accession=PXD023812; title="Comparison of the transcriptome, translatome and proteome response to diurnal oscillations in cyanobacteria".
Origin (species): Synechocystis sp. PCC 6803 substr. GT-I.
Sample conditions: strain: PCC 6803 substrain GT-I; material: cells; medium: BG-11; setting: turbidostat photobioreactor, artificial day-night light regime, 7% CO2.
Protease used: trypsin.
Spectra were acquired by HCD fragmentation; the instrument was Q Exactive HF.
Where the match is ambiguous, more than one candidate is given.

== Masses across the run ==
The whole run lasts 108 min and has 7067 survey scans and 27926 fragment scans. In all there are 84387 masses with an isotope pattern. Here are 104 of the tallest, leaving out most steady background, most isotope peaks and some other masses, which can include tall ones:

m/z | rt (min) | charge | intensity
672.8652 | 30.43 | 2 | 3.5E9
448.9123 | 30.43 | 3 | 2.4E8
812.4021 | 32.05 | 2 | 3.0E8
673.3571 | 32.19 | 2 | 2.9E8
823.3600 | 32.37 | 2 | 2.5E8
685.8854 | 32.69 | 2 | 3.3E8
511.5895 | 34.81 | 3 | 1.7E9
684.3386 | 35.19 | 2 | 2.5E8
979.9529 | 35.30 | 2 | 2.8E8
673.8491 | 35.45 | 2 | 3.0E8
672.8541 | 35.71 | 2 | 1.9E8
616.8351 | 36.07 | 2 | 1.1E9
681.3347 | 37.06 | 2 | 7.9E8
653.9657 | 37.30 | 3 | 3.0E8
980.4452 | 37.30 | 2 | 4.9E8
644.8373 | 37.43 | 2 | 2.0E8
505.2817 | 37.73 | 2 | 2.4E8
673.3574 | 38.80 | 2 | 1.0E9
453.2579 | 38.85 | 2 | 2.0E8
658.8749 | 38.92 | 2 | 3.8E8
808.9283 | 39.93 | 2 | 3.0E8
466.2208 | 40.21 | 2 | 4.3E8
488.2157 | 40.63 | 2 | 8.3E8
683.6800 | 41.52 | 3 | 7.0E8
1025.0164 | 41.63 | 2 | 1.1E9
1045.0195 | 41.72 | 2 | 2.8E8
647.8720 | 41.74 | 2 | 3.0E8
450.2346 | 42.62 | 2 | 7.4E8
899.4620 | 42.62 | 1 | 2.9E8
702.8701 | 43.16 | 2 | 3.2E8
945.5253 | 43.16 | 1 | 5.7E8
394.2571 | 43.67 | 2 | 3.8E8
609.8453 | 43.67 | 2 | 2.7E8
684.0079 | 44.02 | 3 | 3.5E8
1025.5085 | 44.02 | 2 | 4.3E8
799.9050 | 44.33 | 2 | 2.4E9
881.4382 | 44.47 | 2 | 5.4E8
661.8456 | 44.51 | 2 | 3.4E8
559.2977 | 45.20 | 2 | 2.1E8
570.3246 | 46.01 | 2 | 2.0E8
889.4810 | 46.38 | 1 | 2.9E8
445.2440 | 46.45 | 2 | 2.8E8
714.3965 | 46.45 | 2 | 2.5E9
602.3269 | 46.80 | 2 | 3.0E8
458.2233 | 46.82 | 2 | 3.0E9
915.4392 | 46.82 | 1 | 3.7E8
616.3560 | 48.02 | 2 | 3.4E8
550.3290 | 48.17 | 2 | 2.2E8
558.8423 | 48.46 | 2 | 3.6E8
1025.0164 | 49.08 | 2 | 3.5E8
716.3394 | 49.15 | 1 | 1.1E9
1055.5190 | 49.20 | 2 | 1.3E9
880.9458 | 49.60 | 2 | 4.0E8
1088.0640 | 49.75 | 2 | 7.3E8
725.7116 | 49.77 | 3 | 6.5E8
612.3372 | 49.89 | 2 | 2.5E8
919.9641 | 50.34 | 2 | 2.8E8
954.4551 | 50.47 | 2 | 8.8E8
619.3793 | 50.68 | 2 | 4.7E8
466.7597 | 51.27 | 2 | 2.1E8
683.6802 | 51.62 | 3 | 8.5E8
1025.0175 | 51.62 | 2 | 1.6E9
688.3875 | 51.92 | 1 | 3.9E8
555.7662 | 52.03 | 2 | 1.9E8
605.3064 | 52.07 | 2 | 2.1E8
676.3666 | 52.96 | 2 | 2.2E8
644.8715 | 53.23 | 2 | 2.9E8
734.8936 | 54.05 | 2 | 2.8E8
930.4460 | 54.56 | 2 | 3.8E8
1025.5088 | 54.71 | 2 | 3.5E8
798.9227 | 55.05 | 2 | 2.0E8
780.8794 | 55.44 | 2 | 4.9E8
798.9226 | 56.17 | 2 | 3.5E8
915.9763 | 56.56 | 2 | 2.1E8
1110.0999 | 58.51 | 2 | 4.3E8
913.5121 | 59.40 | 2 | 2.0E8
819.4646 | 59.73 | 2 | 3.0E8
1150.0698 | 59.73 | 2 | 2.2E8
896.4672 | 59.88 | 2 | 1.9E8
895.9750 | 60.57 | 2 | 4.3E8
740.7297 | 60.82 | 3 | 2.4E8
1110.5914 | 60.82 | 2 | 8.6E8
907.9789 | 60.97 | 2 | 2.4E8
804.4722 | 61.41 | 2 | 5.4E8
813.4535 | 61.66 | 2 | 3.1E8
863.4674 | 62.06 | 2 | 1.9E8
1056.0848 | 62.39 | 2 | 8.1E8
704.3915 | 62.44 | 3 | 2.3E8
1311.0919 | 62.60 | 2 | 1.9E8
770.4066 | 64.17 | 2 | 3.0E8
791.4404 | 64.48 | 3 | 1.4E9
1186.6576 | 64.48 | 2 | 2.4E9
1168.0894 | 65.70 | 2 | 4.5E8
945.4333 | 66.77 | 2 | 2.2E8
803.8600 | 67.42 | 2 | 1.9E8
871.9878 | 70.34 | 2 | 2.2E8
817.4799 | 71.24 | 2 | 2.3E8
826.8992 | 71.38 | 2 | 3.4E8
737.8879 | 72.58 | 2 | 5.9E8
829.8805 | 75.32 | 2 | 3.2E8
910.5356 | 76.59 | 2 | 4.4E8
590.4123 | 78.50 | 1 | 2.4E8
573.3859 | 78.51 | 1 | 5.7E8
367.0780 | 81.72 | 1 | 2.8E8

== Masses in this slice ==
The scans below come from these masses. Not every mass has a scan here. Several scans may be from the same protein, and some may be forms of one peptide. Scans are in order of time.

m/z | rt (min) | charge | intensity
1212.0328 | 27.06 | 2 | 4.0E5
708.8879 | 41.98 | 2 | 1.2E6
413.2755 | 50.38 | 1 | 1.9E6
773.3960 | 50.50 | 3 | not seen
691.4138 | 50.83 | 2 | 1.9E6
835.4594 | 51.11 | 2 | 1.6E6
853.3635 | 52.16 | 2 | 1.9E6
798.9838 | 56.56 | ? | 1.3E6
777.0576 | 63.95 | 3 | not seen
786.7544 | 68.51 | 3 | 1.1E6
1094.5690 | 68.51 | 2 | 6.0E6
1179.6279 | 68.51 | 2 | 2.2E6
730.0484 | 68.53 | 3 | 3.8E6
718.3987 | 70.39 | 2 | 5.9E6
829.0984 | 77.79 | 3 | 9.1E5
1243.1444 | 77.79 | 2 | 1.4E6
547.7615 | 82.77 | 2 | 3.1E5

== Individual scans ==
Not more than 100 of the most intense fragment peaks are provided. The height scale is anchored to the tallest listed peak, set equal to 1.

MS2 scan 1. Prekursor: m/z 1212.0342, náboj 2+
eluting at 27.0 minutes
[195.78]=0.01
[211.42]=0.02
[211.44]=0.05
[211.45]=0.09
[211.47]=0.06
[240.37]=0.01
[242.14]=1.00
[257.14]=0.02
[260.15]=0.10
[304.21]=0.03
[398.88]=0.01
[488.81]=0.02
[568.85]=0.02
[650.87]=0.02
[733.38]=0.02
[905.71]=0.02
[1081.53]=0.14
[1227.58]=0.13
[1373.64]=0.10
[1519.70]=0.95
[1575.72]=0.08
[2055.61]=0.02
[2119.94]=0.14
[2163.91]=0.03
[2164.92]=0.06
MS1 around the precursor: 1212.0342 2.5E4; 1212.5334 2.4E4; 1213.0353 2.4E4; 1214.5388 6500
Hits: unidentified

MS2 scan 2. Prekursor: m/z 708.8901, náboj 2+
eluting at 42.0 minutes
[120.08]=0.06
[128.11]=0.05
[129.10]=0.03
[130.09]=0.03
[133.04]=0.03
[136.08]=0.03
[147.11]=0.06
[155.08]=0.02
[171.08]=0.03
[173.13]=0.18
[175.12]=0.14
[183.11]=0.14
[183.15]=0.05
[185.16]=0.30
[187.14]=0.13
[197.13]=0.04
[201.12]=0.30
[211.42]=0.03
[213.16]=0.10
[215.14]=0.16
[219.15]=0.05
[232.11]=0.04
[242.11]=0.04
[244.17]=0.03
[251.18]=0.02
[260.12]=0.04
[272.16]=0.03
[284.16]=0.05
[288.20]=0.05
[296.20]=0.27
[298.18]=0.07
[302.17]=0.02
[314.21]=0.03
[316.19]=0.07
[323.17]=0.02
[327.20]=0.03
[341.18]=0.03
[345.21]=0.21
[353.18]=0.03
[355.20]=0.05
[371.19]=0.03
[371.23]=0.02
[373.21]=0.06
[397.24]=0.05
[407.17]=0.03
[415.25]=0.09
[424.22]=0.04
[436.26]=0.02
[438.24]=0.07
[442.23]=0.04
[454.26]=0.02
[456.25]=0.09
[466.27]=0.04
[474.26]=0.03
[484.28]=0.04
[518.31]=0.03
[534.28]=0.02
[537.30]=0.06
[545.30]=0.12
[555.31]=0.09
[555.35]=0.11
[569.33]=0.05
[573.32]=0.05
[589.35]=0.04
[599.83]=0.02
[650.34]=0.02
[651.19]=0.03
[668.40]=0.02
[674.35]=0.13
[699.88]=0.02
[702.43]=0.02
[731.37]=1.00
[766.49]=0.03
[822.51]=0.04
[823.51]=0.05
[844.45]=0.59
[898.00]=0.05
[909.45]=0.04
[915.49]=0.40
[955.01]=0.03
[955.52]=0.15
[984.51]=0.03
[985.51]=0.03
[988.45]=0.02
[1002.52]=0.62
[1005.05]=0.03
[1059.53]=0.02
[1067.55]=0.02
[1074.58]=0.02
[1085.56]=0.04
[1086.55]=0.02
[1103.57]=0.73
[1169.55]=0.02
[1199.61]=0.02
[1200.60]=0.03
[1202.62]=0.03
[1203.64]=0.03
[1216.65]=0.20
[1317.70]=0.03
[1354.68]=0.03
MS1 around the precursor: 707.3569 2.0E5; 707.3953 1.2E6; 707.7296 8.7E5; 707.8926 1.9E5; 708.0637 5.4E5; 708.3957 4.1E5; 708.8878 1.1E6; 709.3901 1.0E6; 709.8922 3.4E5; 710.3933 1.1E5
Hits:
#1 VTITSALGEEQLR, 99%
Peak annotations: {"a2": 173.13, "y1": 175.12, "b2-18": 183.11, "int. TI-28": 187.14, "int. TI-18": 197.13, "b2": 201.12, "int. TI": 215.14, "int. TSA-18": 242.11, "int. TSA": 260.12, "int. SAL": 272.16, "int. ITS-18": 284.16, "y2": 288.20, "b3-18": 296.20, "int. TIT-18": 298.18, "int. ITS": 302.17, "b3": 314.21, "int. TIT": 316.19, "int. EQL-18": 353.18, "int. EQL": 371.19, "int. ITSA": 373.21, "b4-18": 397.24, "b4": 415.25, "b5-18": 484.28, "y4": 545.30, "b6-18": 555.31, "b6": 573.32, "y11-18(2+)": 599.83, "b7-18": 668.40, "y5": 674.35, "prec-18(2+)": 699.88, "y6": 731.37, "y7": 844.45, "y8": 915.49, "y9-18": 984.51, "y9-18+i": 985.51, "y9": 1002.52, "y10-18": 1085.56, "y10-17": 1086.55, "y10": 1103.57, "y11": 1216.65, "y12": 1317.70}

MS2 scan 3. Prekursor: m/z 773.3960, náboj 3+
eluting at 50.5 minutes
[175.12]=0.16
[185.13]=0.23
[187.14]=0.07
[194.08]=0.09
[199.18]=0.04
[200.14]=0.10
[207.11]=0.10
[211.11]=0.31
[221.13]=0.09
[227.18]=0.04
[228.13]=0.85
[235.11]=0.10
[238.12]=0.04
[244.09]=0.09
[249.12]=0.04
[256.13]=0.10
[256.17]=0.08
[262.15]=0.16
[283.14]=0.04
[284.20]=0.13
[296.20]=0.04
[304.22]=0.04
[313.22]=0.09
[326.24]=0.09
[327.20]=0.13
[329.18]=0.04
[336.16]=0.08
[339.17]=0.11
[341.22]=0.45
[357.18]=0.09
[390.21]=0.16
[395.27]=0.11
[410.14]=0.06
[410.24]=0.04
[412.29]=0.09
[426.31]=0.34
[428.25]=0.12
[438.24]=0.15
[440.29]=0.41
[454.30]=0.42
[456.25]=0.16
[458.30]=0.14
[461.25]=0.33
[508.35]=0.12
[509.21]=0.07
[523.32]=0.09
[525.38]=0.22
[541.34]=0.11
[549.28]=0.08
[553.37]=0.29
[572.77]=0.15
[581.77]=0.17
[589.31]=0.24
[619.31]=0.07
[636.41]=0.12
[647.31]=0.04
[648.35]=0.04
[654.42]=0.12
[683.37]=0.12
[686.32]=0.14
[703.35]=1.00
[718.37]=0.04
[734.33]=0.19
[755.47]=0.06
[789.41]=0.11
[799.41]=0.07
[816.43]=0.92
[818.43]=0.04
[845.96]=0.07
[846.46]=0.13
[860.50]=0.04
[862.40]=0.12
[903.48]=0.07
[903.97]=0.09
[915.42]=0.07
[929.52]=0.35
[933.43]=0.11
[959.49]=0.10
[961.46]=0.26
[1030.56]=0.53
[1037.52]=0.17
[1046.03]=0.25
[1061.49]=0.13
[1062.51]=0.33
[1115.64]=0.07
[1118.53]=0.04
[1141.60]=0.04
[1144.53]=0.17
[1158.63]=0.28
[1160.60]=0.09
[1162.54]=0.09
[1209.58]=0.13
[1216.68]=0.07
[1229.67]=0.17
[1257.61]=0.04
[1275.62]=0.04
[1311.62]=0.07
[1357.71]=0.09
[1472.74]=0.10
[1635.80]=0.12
Hits:
#1 VQPGTTVYDQAQTLINQAQSR, 99%
Peak annotations: {"y1": 175.12, "int. LI-28": 199.18, "a2": 200.14, "b2-17": 211.11, "int. LI": 227.18, "b2": 228.13, "int. PGT-18": 238.12, "int. DQ": 244.09, "int. PGT": 256.13, "y2": 262.15, "int. QPG": 283.14, "int. LIN": 341.22, "int. PGTT": 357.18, "y3": 390.21, "int. PGTTV": 456.25, "y4": 461.25, "y5": 589.31, "int. PGTTVY": 619.31, "b7": 683.37, "y6-17": 686.32, "y6": 703.35, "y7-17": 799.41, "y7": 816.43, "y8": 929.52, "b9": 961.46, "y9": 1030.56, "y19-17(2+)": 1037.52, "y19(2+)": 1046.03, "y10-17": 1141.60, "y10": 1158.63, "y11": 1229.67, "y12": 1357.71, "y13": 1472.74, "y14": 1635.80}

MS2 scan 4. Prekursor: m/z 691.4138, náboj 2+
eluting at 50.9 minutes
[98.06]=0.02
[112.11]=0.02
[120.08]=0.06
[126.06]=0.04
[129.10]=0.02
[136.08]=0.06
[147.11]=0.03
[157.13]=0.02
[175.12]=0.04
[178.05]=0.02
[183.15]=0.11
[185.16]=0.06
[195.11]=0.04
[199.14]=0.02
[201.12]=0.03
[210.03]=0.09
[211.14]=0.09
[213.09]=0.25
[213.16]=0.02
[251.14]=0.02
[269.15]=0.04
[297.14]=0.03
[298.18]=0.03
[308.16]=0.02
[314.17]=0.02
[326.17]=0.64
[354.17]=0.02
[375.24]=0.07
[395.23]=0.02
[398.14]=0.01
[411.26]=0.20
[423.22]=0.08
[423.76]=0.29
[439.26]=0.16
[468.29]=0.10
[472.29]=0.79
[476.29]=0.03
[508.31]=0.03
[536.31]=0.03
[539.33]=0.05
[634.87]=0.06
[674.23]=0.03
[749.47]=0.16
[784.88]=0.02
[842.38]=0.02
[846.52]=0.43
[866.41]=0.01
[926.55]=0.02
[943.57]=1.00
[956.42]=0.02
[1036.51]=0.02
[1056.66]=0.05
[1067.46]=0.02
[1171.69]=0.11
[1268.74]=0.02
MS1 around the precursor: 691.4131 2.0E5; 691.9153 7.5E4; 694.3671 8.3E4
Hits:
#1 IPDLPPPIAPPVR, 99%
Peak annotations: {"y1": 175.12, "a2": 183.15, "int. PP": 195.11, "b2": 211.14, "int. PD": 213.09, "a3": 298.18, "b3-18": 308.16, "b3": 326.17, "y7(2+)": 375.24, "a4": 411.26, "int. PDLP": 423.22, "y8(2+)": 423.76, "b4": 439.26, "y4": 468.29, "y9(2+)": 472.29, "int. PPPIA": 476.29, "a5": 508.31, "b5": 536.31, "y5": 539.33, "y12(2+)": 634.87, "y7": 749.47, "y8": 846.52, "y9-17": 926.55, "y9": 943.57, "y10": 1056.66, "y11": 1171.69, "y12": 1268.74}

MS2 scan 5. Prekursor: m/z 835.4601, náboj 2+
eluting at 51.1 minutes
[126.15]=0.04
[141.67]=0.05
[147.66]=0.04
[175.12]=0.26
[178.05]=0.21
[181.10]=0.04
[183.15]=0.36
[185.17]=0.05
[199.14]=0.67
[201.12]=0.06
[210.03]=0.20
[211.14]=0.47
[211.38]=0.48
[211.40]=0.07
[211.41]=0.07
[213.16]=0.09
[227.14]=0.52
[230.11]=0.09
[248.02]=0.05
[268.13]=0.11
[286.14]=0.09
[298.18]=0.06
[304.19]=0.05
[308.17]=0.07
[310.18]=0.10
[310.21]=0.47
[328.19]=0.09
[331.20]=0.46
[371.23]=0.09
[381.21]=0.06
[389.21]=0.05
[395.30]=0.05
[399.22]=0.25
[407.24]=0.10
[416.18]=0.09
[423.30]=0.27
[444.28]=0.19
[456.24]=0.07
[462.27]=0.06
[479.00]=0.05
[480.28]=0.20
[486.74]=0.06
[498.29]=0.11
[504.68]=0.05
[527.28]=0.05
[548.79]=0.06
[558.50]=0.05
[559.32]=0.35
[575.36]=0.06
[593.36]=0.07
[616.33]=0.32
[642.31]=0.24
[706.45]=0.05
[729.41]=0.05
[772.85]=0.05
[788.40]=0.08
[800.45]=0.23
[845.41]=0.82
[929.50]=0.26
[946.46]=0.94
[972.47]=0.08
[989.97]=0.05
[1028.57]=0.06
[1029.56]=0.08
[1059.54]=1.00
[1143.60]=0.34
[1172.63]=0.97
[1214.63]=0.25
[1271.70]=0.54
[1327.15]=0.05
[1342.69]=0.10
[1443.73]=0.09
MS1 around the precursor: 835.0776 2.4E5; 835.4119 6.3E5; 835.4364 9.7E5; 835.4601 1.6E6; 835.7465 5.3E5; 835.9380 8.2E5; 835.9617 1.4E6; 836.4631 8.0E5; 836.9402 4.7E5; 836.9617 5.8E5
Hits:
#1 STPIVILTGNDGIVDR, 99%
Peak annotations: {"y1": 175.12, "int. PI-28": 183.15, "int. IV-28": 185.17, "int. PI": 211.14, "int. IV": 213.16, "b3-18": 268.13, "b3": 286.14, "int. PIV": 310.21, "int. IVD": 328.19, "a4": 371.23, "b4-18": 381.21, "y3": 389.21, "b4": 399.22, "int. PIVI": 423.30, "b5-18": 480.28, "b5": 498.29, "y5": 559.32, "b6-18": 593.36, "b7-18": 706.45, "y7": 788.40, "y8": 845.41, "y9": 946.46, "y10": 1059.54, "y11": 1172.63, "y12": 1271.70}

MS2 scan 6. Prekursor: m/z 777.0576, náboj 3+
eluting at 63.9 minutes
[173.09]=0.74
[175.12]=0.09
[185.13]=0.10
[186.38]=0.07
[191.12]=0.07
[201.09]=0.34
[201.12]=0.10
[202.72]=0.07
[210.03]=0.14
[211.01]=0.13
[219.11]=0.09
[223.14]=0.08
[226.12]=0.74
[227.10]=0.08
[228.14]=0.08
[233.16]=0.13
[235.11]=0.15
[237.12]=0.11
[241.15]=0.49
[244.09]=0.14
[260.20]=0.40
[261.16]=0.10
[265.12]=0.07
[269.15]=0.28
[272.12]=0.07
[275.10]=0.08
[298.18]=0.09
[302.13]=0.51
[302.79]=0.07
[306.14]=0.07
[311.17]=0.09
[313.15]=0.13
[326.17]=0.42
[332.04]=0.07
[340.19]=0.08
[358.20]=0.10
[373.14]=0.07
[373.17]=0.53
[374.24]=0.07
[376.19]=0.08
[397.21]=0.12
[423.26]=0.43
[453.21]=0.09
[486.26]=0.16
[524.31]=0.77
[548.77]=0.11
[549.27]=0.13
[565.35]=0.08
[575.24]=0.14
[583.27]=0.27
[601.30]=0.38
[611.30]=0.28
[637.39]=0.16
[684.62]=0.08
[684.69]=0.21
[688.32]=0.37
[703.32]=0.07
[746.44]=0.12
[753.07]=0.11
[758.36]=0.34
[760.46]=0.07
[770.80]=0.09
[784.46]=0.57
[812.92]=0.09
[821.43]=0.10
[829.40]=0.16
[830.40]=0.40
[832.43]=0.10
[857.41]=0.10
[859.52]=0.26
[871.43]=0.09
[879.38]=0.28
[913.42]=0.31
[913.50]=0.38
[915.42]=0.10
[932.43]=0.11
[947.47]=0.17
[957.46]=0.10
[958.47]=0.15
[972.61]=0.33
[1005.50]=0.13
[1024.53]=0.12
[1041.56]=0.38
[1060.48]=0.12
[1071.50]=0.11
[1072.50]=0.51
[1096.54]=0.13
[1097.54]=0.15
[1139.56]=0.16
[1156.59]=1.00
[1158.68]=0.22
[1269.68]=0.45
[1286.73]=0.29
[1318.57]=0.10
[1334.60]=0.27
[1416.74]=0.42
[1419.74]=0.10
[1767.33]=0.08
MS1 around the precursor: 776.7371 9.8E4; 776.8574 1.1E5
Hits:
#1 TAEAIDSPQFLDQEFITYIK, 99%
Peak annotations: {"b2": 173.09, "int. AI": 185.13, "int. AE": 201.09, "int. PQ": 226.12, "int. FL-28": 233.16, "int. TY-28": 237.12, "int. DQ": 244.09, "y2": 260.20, "int. FL": 261.16, "int. TY": 265.12, "int. AEA": 272.12, "b3": 302.13, "int. SPQ": 313.15, "int. DQE": 373.14, "b4": 373.17, "int. FLD": 376.19, "y3": 423.26, "b5": 486.26, "y4": 524.31, "b6-18": 583.27, "int. PQFLD": 601.30, "y5": 637.39, "b7": 688.32, "y6": 784.46, "y13-17(2+)": 812.92, "y13(2+)": 821.43, "b9": 913.42, "y7": 913.50, "y8-17": 1024.53, "y8": 1041.56, "b10": 1060.48, "y9-17": 1139.56, "y9": 1156.59, "y10": 1269.68, "y11": 1416.74}

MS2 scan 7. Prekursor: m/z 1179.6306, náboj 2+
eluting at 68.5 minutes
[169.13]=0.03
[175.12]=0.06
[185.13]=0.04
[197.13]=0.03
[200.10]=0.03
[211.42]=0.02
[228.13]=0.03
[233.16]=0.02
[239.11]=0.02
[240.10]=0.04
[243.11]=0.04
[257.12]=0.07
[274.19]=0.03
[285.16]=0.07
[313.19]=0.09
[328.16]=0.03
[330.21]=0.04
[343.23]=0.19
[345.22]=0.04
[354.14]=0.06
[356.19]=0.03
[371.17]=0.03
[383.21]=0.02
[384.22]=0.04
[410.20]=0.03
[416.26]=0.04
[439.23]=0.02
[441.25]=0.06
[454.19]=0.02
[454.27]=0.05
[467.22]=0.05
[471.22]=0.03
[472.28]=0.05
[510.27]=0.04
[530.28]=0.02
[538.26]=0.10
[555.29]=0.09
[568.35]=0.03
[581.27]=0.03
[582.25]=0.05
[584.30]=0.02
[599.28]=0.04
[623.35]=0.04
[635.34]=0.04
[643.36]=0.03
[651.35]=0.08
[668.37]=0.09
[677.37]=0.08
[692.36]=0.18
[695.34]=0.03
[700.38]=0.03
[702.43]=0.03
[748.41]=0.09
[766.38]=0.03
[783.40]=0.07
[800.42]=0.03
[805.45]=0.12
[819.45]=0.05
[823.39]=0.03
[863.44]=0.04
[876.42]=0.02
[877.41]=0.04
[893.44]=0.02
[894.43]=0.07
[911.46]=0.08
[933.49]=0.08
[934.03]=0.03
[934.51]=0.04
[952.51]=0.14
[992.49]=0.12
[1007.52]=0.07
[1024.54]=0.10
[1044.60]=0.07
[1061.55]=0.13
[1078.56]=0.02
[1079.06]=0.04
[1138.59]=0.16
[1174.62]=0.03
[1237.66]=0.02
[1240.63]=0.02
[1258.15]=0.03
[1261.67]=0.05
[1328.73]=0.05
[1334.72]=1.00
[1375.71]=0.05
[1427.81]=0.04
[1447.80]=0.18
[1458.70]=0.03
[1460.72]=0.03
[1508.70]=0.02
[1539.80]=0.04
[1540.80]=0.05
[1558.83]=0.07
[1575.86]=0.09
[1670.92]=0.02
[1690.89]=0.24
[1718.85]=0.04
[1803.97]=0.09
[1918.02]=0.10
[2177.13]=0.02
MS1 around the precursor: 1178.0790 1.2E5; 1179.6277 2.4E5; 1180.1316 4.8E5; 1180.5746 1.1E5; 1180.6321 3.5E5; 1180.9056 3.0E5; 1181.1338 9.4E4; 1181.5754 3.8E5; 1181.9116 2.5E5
Hits:
#1 LAQQNLDQLPVWFLGYEPVK, 99%
Peak annotations: {"int. PV-28": 169.13, "b2": 185.13, "int. PV": 197.13, "int. AQ": 200.10, "int. NL": 228.13, "int. QN": 243.11, "int. QQ": 257.12, "b3": 313.19, "int. AQQ": 328.16, "y3": 343.23, "int. QNL": 356.19, "int. QQN": 371.17, "int. PVW": 383.21, "b4": 441.25, "y4-18": 454.27, "int. QNLD": 471.22, "y4": 472.28, "int. PVWF": 530.28, "b5-17": 538.26, "b5": 555.29, "y5": 635.34, "int. PVWFL": 643.36, "b6-17": 651.35, "b6": 668.37, "y6": 692.36, "int. PVWFLG": 700.38, "b7-17": 766.38, "b7": 783.40, "y7": 805.45, "b8-18": 893.44, "b8-17": 894.43, "b8": 911.46, "y8-18": 934.51, "y8": 952.51, "b9-17": 1007.52, "b9": 1024.54, "y18-18(2+)": 1078.56, "y18-17(2+)": 1079.06, "y9": 1138.59, "y10": 1237.66, "y11": 1334.72, "y12": 1447.80, "y13-17": 1558.83, "y13": 1575.86, "y14": 1690.89, "y15": 1803.97, "y16": 1918.02}

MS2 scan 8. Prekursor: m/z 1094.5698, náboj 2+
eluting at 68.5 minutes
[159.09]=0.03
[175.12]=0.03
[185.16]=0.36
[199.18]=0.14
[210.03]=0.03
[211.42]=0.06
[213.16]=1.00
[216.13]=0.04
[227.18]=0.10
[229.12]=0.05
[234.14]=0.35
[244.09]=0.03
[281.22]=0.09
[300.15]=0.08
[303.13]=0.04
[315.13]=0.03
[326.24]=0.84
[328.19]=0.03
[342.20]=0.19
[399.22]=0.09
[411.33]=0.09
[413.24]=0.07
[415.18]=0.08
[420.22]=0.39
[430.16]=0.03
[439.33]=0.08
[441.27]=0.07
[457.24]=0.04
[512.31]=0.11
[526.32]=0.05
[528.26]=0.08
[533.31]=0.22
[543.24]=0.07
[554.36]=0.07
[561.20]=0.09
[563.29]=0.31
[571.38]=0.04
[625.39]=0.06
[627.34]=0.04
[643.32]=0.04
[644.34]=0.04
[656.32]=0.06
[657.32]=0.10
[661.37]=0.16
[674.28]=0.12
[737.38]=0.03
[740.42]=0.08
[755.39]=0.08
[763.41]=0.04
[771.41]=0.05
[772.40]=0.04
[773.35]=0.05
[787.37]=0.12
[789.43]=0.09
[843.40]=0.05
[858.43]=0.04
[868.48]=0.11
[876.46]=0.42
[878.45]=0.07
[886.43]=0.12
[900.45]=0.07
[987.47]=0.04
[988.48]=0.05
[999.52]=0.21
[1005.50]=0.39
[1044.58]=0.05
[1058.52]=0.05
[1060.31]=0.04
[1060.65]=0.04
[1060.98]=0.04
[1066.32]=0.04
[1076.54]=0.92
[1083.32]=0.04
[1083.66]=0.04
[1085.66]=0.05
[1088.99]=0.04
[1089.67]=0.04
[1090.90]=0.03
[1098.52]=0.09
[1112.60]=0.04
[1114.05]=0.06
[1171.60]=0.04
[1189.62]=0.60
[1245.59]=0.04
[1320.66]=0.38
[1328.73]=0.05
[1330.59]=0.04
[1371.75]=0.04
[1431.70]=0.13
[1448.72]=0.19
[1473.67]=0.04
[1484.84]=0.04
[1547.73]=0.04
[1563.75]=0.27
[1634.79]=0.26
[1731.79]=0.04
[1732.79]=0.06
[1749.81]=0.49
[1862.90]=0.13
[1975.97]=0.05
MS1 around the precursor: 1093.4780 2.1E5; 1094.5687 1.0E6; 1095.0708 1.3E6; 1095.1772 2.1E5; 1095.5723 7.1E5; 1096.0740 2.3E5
Hits:
#1 LVLIDADQMIAESQQLWSK, 99%
Peak annotations: {"Imm-W": 159.09, "a2": 185.16, "int. LI-28": 199.18, "b2": 213.16, "y2-18": 216.13, "int. LI": 227.18, "int. ID": 229.12, "y2": 234.14, "int. DQ": 244.09, "int. IDA": 300.15, "int. ADQ": 315.13, "b3": 326.24, "int. LID": 342.20, "a4": 411.33, "int. LIDA": 413.24, "int. IDAD": 415.18, "y3": 420.22, "int. DADQ": 430.16, "b4": 439.33, "int. VLID": 441.27, "int. SQQL": 457.24, "y4": 533.31, "b5": 554.36, "b6": 625.39, "y5-17": 644.34, "y5": 661.37, "b7": 740.42, "y6-18": 771.41, "y6-17": 772.40, "y6": 789.43, "b8": 868.48, "y7": 876.46, "b9": 999.52, "y8": 1005.50, "y9-18": 1058.52, "y9": 1076.54, "b10": 1112.60, "y10-18": 1171.60, "y10": 1189.62, "y11": 1320.66, "y12-17": 1431.70, "y12": 1448.72, "y13": 1563.75, "y14": 1634.79, "y15-18": 1731.79, "y15-17": 1732.79, "y15": 1749.81, "y16": 1862.90, "y17": 1975.97}

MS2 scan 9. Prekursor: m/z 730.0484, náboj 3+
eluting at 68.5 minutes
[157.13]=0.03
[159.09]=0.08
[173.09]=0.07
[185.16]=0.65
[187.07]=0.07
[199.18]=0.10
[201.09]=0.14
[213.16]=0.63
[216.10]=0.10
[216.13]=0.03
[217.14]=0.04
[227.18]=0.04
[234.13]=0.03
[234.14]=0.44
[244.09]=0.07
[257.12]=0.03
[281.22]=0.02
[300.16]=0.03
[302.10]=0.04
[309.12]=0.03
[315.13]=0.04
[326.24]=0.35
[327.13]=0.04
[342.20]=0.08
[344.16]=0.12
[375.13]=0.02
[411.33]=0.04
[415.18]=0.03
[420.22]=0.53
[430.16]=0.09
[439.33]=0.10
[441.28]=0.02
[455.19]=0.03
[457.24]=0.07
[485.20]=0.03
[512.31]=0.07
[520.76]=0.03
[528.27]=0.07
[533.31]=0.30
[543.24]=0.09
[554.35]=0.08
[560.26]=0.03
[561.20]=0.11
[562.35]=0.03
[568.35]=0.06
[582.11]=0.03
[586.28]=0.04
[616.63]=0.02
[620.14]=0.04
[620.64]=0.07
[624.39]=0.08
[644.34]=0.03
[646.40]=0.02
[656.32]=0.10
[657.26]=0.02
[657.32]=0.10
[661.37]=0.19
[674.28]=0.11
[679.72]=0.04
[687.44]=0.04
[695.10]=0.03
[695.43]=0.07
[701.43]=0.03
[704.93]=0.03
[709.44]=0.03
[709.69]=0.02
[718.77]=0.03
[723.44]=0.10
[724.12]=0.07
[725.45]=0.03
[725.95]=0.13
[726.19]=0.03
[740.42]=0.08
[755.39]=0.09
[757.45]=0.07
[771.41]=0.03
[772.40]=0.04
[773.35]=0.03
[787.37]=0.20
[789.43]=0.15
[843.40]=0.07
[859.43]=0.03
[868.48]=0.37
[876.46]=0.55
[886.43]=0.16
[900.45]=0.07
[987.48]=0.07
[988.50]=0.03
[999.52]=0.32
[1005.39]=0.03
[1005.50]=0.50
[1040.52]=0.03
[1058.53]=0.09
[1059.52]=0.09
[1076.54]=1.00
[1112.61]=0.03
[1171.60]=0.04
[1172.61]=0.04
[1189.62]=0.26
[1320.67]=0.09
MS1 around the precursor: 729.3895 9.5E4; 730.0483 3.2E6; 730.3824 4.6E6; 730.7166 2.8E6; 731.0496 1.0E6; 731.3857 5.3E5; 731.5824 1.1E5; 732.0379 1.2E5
The same neutral mass as scan 8, at another charge and at about the same time. The peaks in common include that scan's y4, y5, y6, y7, y8, y9, y10 and y11.
Hits:
#1 LVLIDADQMIAESQQLWSK, 99%
Peak annotations: {"Imm-W": 159.09, "int. AE-28": 173.09, "a2": 185.16, "int. DA": 187.07, "int. LI-28": 199.18, "int. AE": 201.09, "b2": 213.16, "int. SQ": 216.10, "y2-18": 216.13, "int. LI": 227.18, "y2": 234.14, "int. DQ": 244.09, "int. QQ": 257.12, "int. IDA": 300.16, "int. DAD": 302.10, "int. ADQ": 315.13, "b3": 326.24, "int. LID": 342.20, "int. SQQ": 344.16, "int. DQM": 375.13, "a4": 411.33, "int. IDAD": 415.18, "y3": 420.22, "int. DADQ": 430.16, "b4": 439.33, "int. SQQL": 457.24, "y4": 533.31, "b5": 554.35, "y5-17": 644.34, "y5": 661.37, "b7": 740.42, "y6-18": 771.41, "y6-17": 772.40, "y6": 789.43, "y7-17": 859.43, "b8": 868.48, "y7": 876.46, "y8-18": 987.48, "y17(2+)": 988.50, "b9": 999.52, "y8": 1005.50, "y9-18": 1058.53, "y9-17": 1059.52, "y9": 1076.54, "b10": 1112.61, "y10-18": 1171.60, "y10-17": 1172.61, "y10": 1189.62, "y11": 1320.67}

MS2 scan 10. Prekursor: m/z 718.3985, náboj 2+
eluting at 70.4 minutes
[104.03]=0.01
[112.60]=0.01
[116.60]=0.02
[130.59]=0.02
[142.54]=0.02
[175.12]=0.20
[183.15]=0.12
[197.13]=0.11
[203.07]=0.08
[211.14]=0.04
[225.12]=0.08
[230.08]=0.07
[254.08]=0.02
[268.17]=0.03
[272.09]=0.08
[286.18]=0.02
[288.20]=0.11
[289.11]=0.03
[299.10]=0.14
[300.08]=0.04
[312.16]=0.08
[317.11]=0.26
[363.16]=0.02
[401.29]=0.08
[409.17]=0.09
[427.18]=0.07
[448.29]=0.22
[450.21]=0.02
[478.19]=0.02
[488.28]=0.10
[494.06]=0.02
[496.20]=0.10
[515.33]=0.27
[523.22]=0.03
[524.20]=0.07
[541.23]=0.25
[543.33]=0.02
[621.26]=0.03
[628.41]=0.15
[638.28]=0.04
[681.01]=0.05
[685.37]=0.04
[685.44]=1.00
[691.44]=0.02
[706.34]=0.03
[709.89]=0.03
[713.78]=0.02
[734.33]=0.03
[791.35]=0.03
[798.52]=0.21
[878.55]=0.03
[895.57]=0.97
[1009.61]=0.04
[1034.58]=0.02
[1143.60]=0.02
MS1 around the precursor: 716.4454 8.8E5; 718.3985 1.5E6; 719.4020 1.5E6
Hits:
#1 (pyro)-QISDNPLGLNLLR, 99%
Peak annotations: {"y1": 175.12, "int. PL-28": 183.15, "a2": 197.13, "int. SD": 203.07, "int. PL": 211.14, "b2": 225.12, "int. DN": 230.08, "int. PLG": 268.17, "y2": 288.20, "int. SDN-18": 299.10, "b3": 312.16, "int. SDN": 317.11, "y3": 401.29, "b4-18": 409.17, "b4": 427.18, "y8(2+)": 448.29, "y4": 515.33, "b5-18": 523.22, "b5-17": 524.20, "b5": 541.23, "b6-17": 621.26, "y5": 628.41, "b6": 638.28, "y6": 685.44, "prec-17(2+)": 709.89, "b7-17": 734.33, "b8-17": 791.35, "y7": 798.52, "y8-17": 878.55, "y8": 895.57, "y9": 1009.61}

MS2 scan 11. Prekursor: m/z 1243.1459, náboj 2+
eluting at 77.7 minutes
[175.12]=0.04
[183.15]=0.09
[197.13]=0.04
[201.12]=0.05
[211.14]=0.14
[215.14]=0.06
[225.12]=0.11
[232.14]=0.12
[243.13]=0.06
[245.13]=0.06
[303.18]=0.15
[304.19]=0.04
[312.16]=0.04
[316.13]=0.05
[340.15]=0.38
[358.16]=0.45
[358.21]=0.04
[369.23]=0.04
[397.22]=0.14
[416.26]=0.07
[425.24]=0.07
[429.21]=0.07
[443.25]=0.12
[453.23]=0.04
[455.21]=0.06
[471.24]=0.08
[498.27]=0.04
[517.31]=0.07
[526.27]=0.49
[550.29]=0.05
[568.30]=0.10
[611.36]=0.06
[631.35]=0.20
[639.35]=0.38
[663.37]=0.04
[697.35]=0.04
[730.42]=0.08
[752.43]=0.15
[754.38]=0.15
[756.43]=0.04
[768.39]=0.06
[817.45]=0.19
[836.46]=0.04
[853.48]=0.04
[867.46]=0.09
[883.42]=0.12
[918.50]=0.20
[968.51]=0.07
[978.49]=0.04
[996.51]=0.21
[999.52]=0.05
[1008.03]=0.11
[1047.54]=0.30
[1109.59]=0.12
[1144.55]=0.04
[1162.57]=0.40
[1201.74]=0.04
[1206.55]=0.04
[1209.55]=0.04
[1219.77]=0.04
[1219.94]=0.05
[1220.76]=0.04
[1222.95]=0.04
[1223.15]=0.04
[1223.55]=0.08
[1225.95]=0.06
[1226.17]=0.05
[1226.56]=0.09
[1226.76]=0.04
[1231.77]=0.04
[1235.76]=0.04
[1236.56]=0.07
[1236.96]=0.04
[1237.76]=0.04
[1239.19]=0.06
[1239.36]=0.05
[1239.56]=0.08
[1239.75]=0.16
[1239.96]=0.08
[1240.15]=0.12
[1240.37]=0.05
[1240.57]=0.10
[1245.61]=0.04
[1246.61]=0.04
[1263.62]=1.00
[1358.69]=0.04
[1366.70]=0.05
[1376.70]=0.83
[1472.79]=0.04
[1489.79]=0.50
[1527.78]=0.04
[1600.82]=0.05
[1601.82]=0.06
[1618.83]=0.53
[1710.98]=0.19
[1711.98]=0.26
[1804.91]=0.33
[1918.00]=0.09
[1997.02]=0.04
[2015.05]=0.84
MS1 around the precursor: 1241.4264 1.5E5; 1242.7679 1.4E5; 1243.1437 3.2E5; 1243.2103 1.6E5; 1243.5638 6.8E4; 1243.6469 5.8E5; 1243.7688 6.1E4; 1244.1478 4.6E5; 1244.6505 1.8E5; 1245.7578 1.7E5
Hits:
#1 ELDIPLWEIITDETSVNTLAGR, 99%
Peak annotations: {"y1": 175.12, "int. IP-28": 183.15, "int. IP": 211.14, "a2": 215.14, "b2-18": 225.12, "y2": 232.14, "b2": 243.13, "y3": 303.18, "int. WE": 316.13, "b3-18": 340.15, "b3": 358.16, "int. PLW": 397.22, "y4": 416.26, "int. LWE": 429.21, "a4": 443.25, "b4-18": 453.23, "b4": 471.24, "y5": 517.31, "int. PLWE": 526.27, "b5-18": 550.29, "b5": 568.30, "y6": 631.35, "int. PLWEI": 639.35, "b6-18": 663.37, "y7": 730.42, "int. PLWEII": 752.43, "y8": 817.45, "b7": 867.46, "y9": 918.50, "a8": 968.51, "b8-18": 978.49, "b8": 996.51, "y18-17(2+)": 999.52, "y18(2+)": 1008.03, "y10": 1047.54, "b9": 1109.59, "y11": 1162.57, "y12-18": 1245.61, "y12-18+i": 1246.61, "y12": 1263.62, "y13-18": 1358.69, "y13": 1376.70, "y14": 1489.79, "y15-18": 1600.82, "y15-17": 1601.82, "y15": 1618.83, "y16": 1804.91, "y17": 1918.00, "y18-18": 1997.02, "y18": 2015.05}

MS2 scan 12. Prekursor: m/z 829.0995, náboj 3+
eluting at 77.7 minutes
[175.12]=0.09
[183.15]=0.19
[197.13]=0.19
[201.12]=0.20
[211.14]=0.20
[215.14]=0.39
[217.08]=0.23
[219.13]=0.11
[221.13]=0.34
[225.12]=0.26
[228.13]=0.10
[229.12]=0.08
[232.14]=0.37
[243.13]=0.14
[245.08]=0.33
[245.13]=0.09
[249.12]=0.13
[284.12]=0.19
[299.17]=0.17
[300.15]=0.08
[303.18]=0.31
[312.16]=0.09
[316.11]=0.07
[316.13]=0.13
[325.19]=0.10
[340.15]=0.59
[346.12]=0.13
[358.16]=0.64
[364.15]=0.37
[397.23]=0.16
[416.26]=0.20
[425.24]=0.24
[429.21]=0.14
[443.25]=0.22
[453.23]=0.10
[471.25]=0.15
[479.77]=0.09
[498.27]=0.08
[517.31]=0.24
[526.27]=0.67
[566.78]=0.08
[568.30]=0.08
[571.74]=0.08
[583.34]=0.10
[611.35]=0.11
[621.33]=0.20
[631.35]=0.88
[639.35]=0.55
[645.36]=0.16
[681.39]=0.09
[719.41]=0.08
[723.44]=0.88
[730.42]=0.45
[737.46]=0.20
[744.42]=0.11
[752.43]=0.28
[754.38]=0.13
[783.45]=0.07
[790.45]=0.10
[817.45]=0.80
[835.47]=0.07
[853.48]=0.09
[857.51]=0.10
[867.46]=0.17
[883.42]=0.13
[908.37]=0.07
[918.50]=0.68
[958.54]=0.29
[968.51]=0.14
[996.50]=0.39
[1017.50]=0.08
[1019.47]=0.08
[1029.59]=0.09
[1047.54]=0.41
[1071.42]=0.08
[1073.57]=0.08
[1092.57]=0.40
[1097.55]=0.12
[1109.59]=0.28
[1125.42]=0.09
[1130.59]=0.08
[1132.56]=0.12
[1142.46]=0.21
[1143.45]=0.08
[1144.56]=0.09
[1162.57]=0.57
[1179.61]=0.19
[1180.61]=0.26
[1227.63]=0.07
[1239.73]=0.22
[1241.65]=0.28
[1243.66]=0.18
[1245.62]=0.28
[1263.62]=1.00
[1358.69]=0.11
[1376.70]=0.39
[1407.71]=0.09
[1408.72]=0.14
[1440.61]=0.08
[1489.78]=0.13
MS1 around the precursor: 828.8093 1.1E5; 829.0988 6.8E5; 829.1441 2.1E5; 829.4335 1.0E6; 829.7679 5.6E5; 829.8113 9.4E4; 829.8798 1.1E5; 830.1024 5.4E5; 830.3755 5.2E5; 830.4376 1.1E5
Same neutral mass as scan 11, in a different charge state and at about the same time. The peaks in common include scan 11's y7, y8, y9, y10, y11, y12, y13 and y14.
Hits:
#1 ELDIPLWEIITDETSVNTLAGR, 99%
Peak annotations: {"y1": 175.12, "int. IP-28": 183.15, "int. LD-28": 201.12, "int. IP": 211.14, "a2": 215.14, "int. TD": 217.08, "b2-18": 225.12, "int. LD": 229.12, "y2": 232.14, "b2": 243.13, "int. DE": 245.08, "y3": 303.18, "int. WE": 316.13, "b3-18": 340.15, "int. TDE": 346.12, "b3": 358.16, "int. PLW": 397.23, "y4": 416.26, "int. LWE": 429.21, "a4": 443.25, "b4-18": 453.23, "b4": 471.25, "y5": 517.31, "int. PLWE": 526.27, "b5": 568.30, "y6": 631.35, "int. PLWEI": 639.35, "b6": 681.39, "y7": 730.42, "int. PLWEII": 752.43, "y8": 817.45, "b7": 867.46, "y9": 918.50, "a8": 968.51, "b8": 996.50, "y10": 1047.54, "b9": 1109.59, "y11-18": 1144.56, "y11": 1162.57, "y12": 1263.62, "y13-18": 1358.69, "y13": 1376.70, "y14": 1489.78}

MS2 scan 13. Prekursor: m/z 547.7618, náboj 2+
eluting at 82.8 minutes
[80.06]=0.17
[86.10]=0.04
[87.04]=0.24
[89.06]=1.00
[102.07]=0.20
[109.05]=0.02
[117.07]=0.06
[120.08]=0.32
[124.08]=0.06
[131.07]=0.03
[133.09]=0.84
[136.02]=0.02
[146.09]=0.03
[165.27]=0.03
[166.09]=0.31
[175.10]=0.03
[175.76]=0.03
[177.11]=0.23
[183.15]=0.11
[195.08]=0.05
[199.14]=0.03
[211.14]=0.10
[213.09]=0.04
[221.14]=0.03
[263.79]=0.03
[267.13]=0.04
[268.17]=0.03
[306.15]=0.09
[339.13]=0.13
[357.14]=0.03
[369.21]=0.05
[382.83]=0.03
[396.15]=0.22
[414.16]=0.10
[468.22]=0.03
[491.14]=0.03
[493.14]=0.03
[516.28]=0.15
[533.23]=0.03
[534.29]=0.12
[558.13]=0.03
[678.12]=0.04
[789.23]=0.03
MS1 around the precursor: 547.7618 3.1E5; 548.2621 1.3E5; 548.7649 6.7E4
Hits:
#1 (pyro)-QTGSGFPLGTF, 99%
Peak annotations: {"Imm-L/I": 86.10, "Imm-F": 120.08, "y1": 166.09, "b2-18": 195.08, "b2": 213.09, "y2": 267.13, "int. PLG": 268.17, "y3-18": 306.15, "b4-18": 339.13, "b4": 357.14, "int. PLGT": 369.21, "b5-18": 396.15, "b5": 414.16, "y5-18": 516.28, "y5": 534.29}

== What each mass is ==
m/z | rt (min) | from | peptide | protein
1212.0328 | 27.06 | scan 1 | not assigned | -
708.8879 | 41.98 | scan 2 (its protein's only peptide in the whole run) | VTITSALGEEQLR | Ssr2857 protein (P73213) (rests on one peptide)
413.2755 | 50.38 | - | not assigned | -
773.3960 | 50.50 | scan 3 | VQPGTTVYDQAQTLINQAQSR | Slr0818 protein (P74054)
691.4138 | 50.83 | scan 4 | IPDLPPPIAPPVR | PatA subfamily (Q55448)
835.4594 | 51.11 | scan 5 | STPIVILTGNDGIVDR | PatA subfamily (Q55448)
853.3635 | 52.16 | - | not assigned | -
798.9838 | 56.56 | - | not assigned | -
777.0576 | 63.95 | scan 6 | TAEAIDSPQFLDQEFITYIK | Slr0209 protein (Q55782)
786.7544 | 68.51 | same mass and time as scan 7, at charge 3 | LAQQNLDQLPVWFLGYEPVK | Slr0818 protein (P74054)
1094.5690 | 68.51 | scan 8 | LVLIDADQMIAESQQLWSK | PatA subfamily (Q55448)
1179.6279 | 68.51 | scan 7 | LAQQNLDQLPVWFLGYEPVK | Slr0818 protein (P74054)
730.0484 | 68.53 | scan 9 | LVLIDADQMIAESQQLWSK | PatA subfamily (Q55448)
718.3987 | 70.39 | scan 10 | (pyro)-QISDNPLGLNLLR | Slr0209 protein (Q55782)
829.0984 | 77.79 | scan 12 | ELDIPLWEIITDETSVNTLAGR | uvrD
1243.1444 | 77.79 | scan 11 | ELDIPLWEIITDETSVNTLAGR | uvrD
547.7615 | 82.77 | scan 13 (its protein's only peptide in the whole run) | (pyro)-QTGSGFPLGTF | Sll0426 protein (P74380) (rests on one peptide)

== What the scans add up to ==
- Scans 3 and 7: 2 peptides of Slr0818 protein (slr0818, P74054). These scans cover residues 170-189 and 427-447 of its 451 residues.
- Scans 4, 5, 8 and 9: 3 peptides of PatA subfamily (sll0038, Q55448). These scans cover residues 157-175, 252-264 and 349-364 of its 402 residues.
- Scans 6 and 10: 2 peptides of Slr0209 protein (slr0209, Q55782). These scans cover residues 63-82 and 182-194 of its 348 residues.